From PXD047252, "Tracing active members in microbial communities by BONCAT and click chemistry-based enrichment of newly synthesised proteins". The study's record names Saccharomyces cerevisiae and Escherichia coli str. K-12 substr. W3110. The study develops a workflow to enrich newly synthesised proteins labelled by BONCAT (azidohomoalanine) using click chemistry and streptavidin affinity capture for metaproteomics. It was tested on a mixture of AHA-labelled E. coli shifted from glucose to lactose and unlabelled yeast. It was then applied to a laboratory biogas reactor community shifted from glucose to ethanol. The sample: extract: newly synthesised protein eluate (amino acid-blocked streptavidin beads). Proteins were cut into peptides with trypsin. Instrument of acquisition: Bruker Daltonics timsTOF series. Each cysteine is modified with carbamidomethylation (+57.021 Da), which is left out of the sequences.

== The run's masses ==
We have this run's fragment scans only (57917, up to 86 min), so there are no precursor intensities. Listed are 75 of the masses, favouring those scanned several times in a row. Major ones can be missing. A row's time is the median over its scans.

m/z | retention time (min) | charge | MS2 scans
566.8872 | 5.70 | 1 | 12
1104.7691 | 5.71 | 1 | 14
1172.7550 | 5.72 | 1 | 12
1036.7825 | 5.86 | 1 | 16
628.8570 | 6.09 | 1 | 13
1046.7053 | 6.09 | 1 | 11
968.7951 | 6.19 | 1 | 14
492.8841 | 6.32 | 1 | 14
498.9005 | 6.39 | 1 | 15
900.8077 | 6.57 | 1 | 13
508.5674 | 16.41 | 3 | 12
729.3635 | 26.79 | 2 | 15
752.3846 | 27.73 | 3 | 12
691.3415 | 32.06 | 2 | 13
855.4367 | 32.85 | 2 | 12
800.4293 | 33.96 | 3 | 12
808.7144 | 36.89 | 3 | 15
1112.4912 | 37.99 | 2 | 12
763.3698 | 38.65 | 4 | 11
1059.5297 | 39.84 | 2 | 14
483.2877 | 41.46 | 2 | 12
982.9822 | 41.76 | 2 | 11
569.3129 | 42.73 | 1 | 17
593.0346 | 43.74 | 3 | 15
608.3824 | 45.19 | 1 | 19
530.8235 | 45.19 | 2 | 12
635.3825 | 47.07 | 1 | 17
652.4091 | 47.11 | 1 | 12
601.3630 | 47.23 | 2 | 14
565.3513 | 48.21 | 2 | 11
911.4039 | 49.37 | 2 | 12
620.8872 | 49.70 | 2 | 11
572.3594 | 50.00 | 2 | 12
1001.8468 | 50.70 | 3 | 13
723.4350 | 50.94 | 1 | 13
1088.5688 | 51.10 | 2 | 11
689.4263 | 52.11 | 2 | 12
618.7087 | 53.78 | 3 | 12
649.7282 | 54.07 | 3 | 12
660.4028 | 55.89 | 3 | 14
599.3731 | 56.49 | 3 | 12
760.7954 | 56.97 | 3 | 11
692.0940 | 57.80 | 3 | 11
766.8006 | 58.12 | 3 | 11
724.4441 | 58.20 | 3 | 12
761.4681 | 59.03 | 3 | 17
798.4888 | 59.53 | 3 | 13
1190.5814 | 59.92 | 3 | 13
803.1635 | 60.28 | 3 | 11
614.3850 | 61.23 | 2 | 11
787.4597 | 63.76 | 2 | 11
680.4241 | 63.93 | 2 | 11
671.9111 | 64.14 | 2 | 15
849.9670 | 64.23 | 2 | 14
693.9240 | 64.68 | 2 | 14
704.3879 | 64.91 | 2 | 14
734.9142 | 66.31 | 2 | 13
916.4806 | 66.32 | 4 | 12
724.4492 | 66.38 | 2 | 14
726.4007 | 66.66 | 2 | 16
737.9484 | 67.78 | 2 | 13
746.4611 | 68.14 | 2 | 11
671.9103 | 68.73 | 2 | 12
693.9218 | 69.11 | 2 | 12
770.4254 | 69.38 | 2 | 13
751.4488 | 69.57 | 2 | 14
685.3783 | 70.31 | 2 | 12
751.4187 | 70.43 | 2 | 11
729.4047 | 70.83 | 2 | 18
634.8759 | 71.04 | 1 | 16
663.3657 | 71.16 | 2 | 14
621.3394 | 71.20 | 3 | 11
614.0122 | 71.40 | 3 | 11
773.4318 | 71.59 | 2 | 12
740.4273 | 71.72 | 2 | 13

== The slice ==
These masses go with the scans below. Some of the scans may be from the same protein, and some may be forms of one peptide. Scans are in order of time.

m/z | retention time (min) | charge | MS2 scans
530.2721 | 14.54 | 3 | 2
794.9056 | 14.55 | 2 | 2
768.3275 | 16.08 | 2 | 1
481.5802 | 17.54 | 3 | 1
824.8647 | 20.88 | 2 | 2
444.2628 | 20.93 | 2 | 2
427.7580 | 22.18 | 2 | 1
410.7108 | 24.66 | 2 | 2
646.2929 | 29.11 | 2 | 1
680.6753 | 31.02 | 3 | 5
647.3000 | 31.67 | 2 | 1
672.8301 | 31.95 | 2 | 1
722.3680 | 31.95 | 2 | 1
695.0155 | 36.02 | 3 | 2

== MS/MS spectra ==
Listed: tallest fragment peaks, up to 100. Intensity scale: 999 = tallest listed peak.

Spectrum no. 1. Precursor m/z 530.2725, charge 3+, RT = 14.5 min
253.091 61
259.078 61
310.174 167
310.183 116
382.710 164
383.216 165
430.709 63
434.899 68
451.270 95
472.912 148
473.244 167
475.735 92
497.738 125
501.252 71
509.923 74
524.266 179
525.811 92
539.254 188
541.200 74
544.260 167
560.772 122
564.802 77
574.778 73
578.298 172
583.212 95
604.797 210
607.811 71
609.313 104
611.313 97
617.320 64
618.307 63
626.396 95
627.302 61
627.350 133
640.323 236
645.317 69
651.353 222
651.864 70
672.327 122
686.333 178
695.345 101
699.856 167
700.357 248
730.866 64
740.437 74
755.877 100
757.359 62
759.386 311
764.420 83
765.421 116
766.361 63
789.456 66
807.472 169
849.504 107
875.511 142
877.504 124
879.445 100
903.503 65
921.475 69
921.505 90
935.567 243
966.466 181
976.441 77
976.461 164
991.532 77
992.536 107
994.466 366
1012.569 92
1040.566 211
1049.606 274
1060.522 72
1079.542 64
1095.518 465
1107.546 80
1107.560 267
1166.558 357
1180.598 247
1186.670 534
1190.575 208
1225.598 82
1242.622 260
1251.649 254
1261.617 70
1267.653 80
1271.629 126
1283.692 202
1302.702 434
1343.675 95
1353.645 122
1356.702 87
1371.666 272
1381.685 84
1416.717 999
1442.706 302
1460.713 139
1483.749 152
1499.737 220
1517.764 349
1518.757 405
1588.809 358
What each peak is: 310.174 y2 | 472.912 y11+++ | 473.244 y11+++ M+1 | 524.266 prec-H2O+++ | 574.778 b10-H2O++ | 640.323 b11++ | 651.353 y10++ | 699.856 y11-H2O++ | 700.357 y11-NH3++ | 759.386 y12++ | 789.456 y6-H2O | 807.472 y6 | 935.567 y7 | 1049.606 y8 | 1166.558 b10 | 1186.670 y9 | 1261.617 b11-H2O | 1283.692 y10-H2O | 1416.717 y11 | 1442.706 b12 | 1499.737 y12-H2O | 1517.764 y12 | 1518.757 y12 M+1 | 1588.809 prec
Best match: ATDDHNKRVELYK (confidence 99%)
From: Dipeptide-binding protein (dppA, P23847)

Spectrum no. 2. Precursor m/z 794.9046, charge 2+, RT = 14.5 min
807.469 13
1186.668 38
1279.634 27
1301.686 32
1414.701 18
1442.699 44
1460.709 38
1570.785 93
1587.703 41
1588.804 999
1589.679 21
Same neutral mass as scan 1, at another charge and at about the same time. The peaks in common include scan 1's b12, y6 and y9.
What each peak is: 807.469 y6 | 1186.668 y9 | 1279.634 b11 | 1301.686 y10 | 1414.701 a12 | 1442.699 b12 | 1588.804 prec
Best match: ATDDHNKRVELYK (confidence 90%)
From: Dipeptide-binding protein (dppA, P23847)

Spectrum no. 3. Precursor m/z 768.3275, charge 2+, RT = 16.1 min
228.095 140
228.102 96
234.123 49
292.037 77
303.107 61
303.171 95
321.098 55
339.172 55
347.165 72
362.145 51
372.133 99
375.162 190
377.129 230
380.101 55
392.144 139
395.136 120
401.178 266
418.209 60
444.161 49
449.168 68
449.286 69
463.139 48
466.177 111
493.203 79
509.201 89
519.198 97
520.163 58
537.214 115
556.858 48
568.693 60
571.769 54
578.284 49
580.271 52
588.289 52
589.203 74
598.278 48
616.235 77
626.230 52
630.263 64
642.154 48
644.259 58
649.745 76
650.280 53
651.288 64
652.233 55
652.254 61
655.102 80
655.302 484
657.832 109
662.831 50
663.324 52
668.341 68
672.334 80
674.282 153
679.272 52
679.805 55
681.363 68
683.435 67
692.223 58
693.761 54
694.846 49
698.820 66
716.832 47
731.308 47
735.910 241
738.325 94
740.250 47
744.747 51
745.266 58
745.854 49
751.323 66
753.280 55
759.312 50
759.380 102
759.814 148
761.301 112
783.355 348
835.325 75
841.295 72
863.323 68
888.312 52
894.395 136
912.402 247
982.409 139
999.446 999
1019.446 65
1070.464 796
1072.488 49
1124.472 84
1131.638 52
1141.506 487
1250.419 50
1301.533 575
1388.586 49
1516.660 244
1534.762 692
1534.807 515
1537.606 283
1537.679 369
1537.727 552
What each peak is: 377.129 b3-H2O | 395.136 b3 | 466.177 b4 | 519.198 b5-H2O | 537.214 b5 | 580.271 y5-H2O | 598.278 y5 | 651.288 y12++ | 655.302 y6 | 753.280 b7 | 759.312 prec-H2O++ | 759.814 prec-NH3++ | 783.355 y7 | 863.323 b8-H2O | 894.395 y8-H2O | 912.402 y8 | 982.409 y9-NH3 | 999.446 y9 | 1070.464 y10 | 1124.472 y11-NH3 | 1141.506 y11 | 1301.533 y12 | 1388.586 y13
Best match: FSCAASEQGSNYSK (confidence 99%)
From: Dipeptide-binding protein (dppA, P23847)

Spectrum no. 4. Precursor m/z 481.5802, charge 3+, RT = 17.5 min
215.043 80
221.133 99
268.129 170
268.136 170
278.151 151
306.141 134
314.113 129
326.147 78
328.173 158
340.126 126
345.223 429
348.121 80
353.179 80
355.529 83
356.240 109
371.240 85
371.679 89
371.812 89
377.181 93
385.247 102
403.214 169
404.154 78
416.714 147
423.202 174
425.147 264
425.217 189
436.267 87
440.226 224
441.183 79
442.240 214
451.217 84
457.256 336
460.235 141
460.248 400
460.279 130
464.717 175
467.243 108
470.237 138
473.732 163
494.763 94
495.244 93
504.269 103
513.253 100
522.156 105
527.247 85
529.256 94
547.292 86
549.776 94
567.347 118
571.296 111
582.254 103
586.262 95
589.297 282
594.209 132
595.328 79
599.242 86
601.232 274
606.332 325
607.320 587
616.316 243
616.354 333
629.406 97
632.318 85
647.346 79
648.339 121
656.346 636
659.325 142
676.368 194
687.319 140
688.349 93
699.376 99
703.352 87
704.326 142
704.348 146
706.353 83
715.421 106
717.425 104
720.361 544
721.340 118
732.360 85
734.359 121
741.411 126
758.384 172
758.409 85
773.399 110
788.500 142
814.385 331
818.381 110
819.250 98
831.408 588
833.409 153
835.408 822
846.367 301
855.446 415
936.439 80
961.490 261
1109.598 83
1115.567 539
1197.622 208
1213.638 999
What each peak is: 328.173 b3 | 440.226 y4-NH3 | 457.256 y4 | 549.776 y9-NH3++ | 571.296 y5 | 656.346 y11++ | 734.359 y6 | 814.385 y7-NH3 | 831.408 y7 | 1115.567 y9 | 1197.622 y10-NH3
Best match: MPVQRPYNPNAR (confidence 99%)
From: Dipeptide-binding protein (dppA, P23847)

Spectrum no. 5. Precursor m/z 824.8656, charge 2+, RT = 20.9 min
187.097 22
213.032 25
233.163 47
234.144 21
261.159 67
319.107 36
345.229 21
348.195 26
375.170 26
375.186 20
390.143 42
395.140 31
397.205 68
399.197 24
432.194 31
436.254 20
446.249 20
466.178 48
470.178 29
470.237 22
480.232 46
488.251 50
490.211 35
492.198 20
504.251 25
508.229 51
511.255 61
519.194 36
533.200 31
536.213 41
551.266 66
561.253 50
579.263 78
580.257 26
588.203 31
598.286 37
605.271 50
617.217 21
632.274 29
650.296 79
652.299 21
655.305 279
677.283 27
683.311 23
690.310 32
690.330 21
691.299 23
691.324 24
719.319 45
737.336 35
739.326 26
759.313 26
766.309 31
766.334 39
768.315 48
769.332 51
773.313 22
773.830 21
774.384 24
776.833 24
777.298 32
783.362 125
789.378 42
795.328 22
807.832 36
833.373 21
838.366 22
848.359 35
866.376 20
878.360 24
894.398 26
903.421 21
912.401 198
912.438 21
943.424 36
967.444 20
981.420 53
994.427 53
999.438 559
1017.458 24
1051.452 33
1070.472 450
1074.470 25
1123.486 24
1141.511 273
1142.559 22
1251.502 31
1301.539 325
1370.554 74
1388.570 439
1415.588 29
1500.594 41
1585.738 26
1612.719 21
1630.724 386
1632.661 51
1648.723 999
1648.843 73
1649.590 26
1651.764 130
Compared with scan 3, this peptide measures about 113.08 Da heavier. The peaks in common include that scan's y6, y7, y8, y9, y10, y11, y12 and y13. Shifted by that mass: scan 3's b4 to 579.263 (b5 here), b5 to 650.296 (b6 here), b7 to 866.376 (b8 here).
What each peak is: 233.163 a2 | 234.144 y2 | 261.159 b2 | 319.107 internal SCA | 348.195 b3 | 390.143 internal SCAA | 395.140 internal FSC | 397.205 y3 | 466.178 internal FSCA | 490.211 b4-H2O | 508.229 b4 | 511.255 y4 | 551.266 a5 | 561.253 b5-H2O | 579.263 b5 | 598.286 y5 | 650.296 b6 | 655.305 y6 | 719.319 b7-H2O | 737.336 b7 | 759.313 y14-H2O++ | 766.334 y7-NH3 | 768.315 y14++ | 783.362 y7 | 848.359 b8-H2O | 866.376 b8 | 894.398 y8-H2O | 912.401 y8 | 981.420 y9-H2O | 994.427 b9 | 999.438 y9 | 1051.452 b10 | 1070.472 y10 | 1123.486 y11-H2O | 1141.511 y11 | 1301.539 y12 | 1370.554 y13-H2O | 1388.570 y13 | 1415.588 b13 | 1648.723 prec
Best match: LFSCAASEQGSNYSK (confidence 99%)
From: Dipeptide-binding protein (dppA, P23847)

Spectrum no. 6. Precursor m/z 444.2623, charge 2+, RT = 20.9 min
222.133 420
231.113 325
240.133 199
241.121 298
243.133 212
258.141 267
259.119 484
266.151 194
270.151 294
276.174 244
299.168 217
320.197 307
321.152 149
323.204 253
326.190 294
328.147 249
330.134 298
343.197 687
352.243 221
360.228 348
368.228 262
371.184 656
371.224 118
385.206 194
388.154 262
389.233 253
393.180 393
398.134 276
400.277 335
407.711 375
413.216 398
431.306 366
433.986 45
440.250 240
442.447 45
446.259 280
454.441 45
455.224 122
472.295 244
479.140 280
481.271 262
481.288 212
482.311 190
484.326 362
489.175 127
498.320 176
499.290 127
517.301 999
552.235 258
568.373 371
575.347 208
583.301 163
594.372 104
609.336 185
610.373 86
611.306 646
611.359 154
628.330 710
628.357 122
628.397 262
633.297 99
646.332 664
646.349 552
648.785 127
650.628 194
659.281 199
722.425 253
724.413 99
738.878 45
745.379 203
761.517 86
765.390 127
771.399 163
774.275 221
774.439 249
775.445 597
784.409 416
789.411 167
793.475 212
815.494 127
What each peak is: 258.141 y2-H2O | 371.224 b3 | 389.233 y3 | 446.259 y4 | 481.271 b5-H2O | 499.290 b5 | 517.301 y5 | 594.372 b6-H2O | 628.330 y6-H2O | 646.332 y6 | 774.439 y7
Best match: LKEAGLEK (confidence 95%)
From: Dipeptide-binding protein (dppA, P23847)

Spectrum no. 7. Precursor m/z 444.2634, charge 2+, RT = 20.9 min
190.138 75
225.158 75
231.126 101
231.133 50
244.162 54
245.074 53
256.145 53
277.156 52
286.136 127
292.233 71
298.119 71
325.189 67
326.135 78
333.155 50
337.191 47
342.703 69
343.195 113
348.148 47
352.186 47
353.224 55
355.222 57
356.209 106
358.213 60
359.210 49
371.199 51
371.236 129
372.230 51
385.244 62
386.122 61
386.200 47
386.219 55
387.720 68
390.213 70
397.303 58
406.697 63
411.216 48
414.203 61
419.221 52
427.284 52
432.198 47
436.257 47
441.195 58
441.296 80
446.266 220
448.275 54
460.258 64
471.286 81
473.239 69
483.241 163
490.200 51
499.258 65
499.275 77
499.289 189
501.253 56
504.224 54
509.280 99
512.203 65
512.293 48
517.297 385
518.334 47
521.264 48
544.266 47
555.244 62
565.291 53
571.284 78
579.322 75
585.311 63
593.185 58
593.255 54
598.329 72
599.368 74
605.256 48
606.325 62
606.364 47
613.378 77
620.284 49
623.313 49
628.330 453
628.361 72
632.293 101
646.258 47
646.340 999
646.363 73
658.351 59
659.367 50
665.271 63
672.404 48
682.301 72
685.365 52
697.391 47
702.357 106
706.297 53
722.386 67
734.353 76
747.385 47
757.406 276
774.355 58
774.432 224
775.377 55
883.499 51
The same precursor as scan 6 and at about the same time. Recurring here: scan 6's b5, y4, y5, y6 and y7.
What each peak is: 225.158 b2-NH3 | 353.224 b3-H2O | 371.236 b3 | 386.200 internal KEAG | 387.720 y7++ | 446.266 y4 | 499.289 b5 | 517.297 y5 | 628.330 y6-H2O | 646.340 y6 | 757.406 y7-NH3 | 774.432 y7
Best match: LKEAGLEK (confidence 98%)
From: Dipeptide-binding protein (dppA, P23847)

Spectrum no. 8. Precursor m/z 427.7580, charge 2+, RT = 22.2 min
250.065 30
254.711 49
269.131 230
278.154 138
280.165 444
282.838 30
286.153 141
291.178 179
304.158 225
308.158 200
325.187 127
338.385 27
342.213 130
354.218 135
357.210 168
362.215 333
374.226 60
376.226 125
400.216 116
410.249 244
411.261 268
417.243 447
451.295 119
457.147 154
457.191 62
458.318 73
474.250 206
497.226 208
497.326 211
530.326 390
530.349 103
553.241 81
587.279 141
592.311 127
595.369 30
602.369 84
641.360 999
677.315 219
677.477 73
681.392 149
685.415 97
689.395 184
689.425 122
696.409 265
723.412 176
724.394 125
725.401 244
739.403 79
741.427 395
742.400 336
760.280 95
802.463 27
What each peak is: 286.153 y2-H2O | 304.158 y2 | 308.158 b3-NH3 | 325.187 b3 | 362.215 y6-H2O++ | 400.216 y3-NH3 | 417.243 y3 | 530.326 y4 | 723.412 y6-H2O | 724.394 y6-NH3 | 741.427 y6
Best match: LPNILER (confidence 45%); or LPNLLER (confidence 45%)
From: Aspartyl aminopeptidase 4 (APE4, P38821, Saccharomyces cerevisiae)

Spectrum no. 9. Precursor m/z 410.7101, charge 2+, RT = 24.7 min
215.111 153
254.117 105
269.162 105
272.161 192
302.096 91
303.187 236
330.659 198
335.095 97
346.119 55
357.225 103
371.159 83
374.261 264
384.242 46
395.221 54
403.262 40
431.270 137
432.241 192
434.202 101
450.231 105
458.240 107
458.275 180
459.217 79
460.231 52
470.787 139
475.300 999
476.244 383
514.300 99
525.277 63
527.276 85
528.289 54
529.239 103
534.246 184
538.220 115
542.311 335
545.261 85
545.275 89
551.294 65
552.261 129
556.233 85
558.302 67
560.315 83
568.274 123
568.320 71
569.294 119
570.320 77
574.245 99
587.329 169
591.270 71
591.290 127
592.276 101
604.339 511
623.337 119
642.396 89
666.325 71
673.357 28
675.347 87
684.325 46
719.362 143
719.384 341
What each peak is: none
Best match: unknown

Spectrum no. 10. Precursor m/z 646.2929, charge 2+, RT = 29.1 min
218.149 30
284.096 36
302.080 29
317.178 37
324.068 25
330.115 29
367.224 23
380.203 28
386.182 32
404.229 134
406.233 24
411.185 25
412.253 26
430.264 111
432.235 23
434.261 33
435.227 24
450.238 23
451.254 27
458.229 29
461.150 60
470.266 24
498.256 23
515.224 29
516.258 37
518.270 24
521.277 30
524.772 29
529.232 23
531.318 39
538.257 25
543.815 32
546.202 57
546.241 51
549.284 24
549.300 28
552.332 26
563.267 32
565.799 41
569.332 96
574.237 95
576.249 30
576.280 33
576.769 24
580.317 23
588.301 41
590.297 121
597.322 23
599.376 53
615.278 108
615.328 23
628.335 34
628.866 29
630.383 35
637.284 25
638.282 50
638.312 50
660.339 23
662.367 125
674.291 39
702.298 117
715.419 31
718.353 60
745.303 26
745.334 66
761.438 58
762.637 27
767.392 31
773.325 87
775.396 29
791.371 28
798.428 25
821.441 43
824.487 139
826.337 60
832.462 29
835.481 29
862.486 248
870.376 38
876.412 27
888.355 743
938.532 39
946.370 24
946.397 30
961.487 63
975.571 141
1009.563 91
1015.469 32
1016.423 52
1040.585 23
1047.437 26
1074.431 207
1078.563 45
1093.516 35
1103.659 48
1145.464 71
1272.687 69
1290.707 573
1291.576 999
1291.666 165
What each peak is: 218.149 y2 | 330.115 b3 | 404.229 y3 | 461.150 b4 | 546.241 a5 | 574.237 b5 | 590.297 y5 | 637.284 prec-H2O++ | 702.298 b6 | 718.353 y6 | 745.334 a7 | 773.325 b7 | 888.355 b8 | 1074.431 b9 | 1145.464 b10 | 1291.576 prec
Best match: M(+15.99)AE(-18.01)MIQADWAK (confidence 70%); or MAE(-18.01)M(+15.99)IQADWAK (confidence 15%)
From: Dipeptide-binding protein (dppA, P23847)

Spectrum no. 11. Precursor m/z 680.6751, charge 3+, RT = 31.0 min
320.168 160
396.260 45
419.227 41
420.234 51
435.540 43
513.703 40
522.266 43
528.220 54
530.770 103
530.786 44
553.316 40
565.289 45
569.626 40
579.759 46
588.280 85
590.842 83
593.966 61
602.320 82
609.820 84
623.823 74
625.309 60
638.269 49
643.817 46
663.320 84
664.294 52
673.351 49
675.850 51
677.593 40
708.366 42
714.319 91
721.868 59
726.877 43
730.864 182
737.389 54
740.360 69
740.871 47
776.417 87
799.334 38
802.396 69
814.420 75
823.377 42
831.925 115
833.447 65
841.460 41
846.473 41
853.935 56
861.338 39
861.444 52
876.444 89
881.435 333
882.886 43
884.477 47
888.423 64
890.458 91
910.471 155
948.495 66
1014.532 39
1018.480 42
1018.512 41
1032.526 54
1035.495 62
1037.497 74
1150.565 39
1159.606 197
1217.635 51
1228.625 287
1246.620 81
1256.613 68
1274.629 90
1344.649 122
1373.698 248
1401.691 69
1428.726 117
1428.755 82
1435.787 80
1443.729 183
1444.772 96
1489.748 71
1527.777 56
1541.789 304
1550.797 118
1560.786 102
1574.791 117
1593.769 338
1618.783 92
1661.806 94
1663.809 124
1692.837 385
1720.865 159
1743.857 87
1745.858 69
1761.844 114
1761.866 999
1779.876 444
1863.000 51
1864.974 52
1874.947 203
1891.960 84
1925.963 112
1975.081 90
What each peak is: 396.260 internal PLGK | 419.227 b4 | 528.220 internal HFEN | 602.320 b11++ | 675.850 b12++ | 740.360 b13++ | 802.396 y14-H2O++ | 881.435 b16-H2O++ | 890.458 b16++ | 910.471 y16++ | 1489.748 y13-NH3 | 1593.769 b14 | 1692.837 b15 | 1720.865 y15 | 1761.866 b16-H2O | 1779.876 b16 | 1874.947 b17-H2O
Best match: GYVVDPLGKHHFENVSIE (confidence 99%)
From: Dipeptide-binding protein (dppA, P23847)

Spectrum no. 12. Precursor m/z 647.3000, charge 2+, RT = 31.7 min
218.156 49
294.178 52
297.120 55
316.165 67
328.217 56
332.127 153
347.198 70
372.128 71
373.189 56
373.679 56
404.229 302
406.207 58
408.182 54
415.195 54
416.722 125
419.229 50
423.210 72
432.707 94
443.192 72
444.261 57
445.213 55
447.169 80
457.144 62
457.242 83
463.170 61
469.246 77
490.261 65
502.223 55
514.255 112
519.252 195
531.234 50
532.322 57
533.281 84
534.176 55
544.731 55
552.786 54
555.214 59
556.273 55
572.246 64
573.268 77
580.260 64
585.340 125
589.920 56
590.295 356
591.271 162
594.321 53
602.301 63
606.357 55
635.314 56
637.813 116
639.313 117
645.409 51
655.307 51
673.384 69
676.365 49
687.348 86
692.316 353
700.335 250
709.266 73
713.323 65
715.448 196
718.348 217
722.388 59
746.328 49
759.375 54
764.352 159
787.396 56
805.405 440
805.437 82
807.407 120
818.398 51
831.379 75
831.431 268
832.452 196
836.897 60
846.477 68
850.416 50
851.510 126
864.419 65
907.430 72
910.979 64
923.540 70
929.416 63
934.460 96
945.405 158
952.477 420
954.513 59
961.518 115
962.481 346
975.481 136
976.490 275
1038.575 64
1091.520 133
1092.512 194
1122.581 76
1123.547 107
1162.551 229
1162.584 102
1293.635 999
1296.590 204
What each peak is: 332.127 b3 | 373.189 internal MIQ | 404.229 y3 | 445.213 internal AEMI | 463.170 b4 | 502.223 y4-NH3 | 519.252 y4 | 573.268 y5-NH3 | 590.295 y5 | 700.335 y6-H2O | 718.348 y6 | 831.431 y7 | 962.481 y8 | 1091.520 y9 | 1162.551 y10
Best match: MAEMIQADWAK (confidence 99%)
From: Dipeptide-binding protein (dppA, P23847)

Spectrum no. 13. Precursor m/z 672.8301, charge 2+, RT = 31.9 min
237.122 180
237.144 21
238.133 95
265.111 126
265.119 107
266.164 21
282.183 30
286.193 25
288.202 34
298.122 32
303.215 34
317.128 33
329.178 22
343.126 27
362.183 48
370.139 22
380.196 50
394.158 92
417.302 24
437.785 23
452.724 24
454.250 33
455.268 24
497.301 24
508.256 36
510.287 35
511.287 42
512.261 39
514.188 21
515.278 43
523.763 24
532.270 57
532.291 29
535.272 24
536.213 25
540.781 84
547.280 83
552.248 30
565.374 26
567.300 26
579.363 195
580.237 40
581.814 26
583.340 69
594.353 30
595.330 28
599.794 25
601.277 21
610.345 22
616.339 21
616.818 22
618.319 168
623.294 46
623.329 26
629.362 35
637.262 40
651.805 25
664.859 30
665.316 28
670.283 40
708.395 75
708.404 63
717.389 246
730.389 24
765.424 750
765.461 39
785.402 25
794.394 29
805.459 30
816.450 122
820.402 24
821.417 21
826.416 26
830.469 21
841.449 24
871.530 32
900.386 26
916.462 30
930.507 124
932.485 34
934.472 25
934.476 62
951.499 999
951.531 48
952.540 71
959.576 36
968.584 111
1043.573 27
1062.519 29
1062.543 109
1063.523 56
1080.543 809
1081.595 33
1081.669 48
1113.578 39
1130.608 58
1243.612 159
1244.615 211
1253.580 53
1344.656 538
What each peak is: 237.122 a2 | 265.119 b2 | 303.215 y2 | 394.158 b3 | 532.270 y8-NH3++ | 536.213 internal YEWG | 540.781 y8++ | 552.248 a4 | 579.363 y4 | 580.237 b4 | 637.262 b5 | 708.404 y5 | 765.424 y6 | 934.476 y7-NH3 | 951.499 y7 | 1062.543 y8-H2O | 1063.523 y8-NH3 | 1080.543 y8 | 1243.612 y9 | 1244.615 y9 M+1 | 1344.656 prec
Best match: TYEWGEYLKR (confidence 99%)
From: Dipeptide-binding protein (dppA, P23847)

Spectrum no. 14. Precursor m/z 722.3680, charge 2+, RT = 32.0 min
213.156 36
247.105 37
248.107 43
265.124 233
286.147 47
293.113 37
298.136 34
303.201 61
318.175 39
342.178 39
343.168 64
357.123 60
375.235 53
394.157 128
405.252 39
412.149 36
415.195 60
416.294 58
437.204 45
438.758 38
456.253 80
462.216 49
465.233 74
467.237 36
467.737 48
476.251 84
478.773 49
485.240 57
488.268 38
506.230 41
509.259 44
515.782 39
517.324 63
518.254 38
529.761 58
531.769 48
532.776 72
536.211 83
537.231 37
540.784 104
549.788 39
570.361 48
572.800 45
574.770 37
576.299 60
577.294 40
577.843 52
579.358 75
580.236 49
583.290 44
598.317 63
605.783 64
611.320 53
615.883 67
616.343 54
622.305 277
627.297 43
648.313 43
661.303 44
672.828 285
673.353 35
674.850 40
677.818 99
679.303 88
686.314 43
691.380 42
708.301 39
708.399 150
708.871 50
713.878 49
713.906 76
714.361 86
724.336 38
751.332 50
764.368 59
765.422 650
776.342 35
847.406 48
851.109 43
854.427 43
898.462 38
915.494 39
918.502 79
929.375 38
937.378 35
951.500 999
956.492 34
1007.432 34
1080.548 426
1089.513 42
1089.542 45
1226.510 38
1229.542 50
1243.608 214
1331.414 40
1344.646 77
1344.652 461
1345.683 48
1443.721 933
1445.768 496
Against scan 13, the neutral mass is about 99.08 Da heavier. The peaks in common include scan 13's y4, y5, y6, y7, y8 and y9. Shifted by that mass: that scan's b4 to 679.303 (b5 here).
What each peak is: 293.113 internal YE | 394.157 internal TYE | 416.294 y3 | 467.737 y7-NH3++ | 476.251 y7++ | 531.769 y8-H2O++ | 536.211 internal YEWG | 579.358 y4 | 580.236 internal TYEW | 622.305 y9++ | 661.303 b5-H2O | 672.828 y10++ | 679.303 b5 | 691.380 y5-NH3 | 708.399 y5 | 765.422 y6 | 951.500 y7 | 1080.548 y8 | 1243.608 y9 | 1344.652 y10 | 1443.721 prec
Best match: VTYEWGEYLKR (confidence 99%)
From: Dipeptide-binding protein (dppA, P23847)

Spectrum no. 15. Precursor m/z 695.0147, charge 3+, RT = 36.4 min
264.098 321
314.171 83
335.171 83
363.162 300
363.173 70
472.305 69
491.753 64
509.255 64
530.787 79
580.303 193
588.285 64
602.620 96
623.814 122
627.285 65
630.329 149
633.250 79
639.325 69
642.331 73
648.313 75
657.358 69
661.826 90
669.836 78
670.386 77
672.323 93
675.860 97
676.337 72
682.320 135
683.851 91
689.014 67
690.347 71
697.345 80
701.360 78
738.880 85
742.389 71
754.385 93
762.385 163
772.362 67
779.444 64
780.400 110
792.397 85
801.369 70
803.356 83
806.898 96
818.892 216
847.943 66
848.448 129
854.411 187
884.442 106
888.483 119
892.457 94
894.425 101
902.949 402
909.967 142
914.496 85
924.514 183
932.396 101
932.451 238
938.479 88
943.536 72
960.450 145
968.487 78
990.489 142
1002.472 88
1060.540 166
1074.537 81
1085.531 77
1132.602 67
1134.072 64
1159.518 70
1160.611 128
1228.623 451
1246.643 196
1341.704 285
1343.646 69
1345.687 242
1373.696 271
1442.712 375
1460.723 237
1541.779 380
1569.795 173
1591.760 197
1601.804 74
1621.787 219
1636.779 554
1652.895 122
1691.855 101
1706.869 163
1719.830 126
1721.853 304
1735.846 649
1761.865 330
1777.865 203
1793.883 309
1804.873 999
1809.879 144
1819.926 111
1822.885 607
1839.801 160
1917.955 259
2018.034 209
Compared with scan 11, this peptide measures about 43.02 Da heavier. Shifted by that mass, divided by the ion's charge: that scan's b12++ to 697.345, b14 to 1636.779, b15 to 1735.846, b16 to 1822.885.
What each peak is: 264.098 b2 | 314.171 internal VVD | 335.171 a3 | 363.162 b3 | 623.814 b11++ | 672.323 y6-H2O | 689.014 prec-H2O+++ | 697.345 b12++ | 818.892 b14++ | 902.949 b16-H2O++ | 968.487 b17++ | 1228.623 b11-H2O | 1246.643 b11 | 1621.787 y14 | 1636.779 b14 | 1735.846 b15 | 1804.873 b16-H2O | 1819.926 y16 | 1822.885 b16 | 1917.955 b17-H2O
Best match: (+43.01)-GYVVDPLGKHHFENVSIE (confidence 85%)
From: Dipeptide-binding protein (dppA, P23847)

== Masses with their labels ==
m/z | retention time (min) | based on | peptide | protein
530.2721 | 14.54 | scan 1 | ATDDHNKRVELYK | dppA
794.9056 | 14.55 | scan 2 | ATDDHNKRVELYK | dppA
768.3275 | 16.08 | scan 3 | FSCAASEQGSNYSK | dppA
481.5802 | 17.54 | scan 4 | MPVQRPYNPNAR | dppA
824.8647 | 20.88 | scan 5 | LFSCAASEQGSNYSK | dppA
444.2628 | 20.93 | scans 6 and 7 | LKEAGLEK | dppA
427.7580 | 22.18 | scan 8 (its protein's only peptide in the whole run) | LPNILER (I or L uncertain) | APE4 (rests on one peptide)
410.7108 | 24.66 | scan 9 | unassigned | -
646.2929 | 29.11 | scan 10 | M(+15.99)AE(-18.01)MIQADWAK (site uncertain) | dppA
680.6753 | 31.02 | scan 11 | GYVVDPLGKHHFENVSIE | dppA
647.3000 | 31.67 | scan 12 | MAEMIQADWAK | dppA
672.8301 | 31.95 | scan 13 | TYEWGEYLKR | dppA
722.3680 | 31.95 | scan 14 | VTYEWGEYLKR | dppA
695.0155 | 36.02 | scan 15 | (+43.01)-GYVVDPLGKHHFENVSIE | dppA

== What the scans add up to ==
- Scans 1, 2, 3, 4, 5, 6, 7, 10, 11, 12, 13, 14 and 15: 9 peptides of Dipeptide-binding protein (dppA, P23847). These scans cover residues 363-370, 379-390, 392-402, 410-420, 447-461, 476-488 and 518-535 of its 535 residues.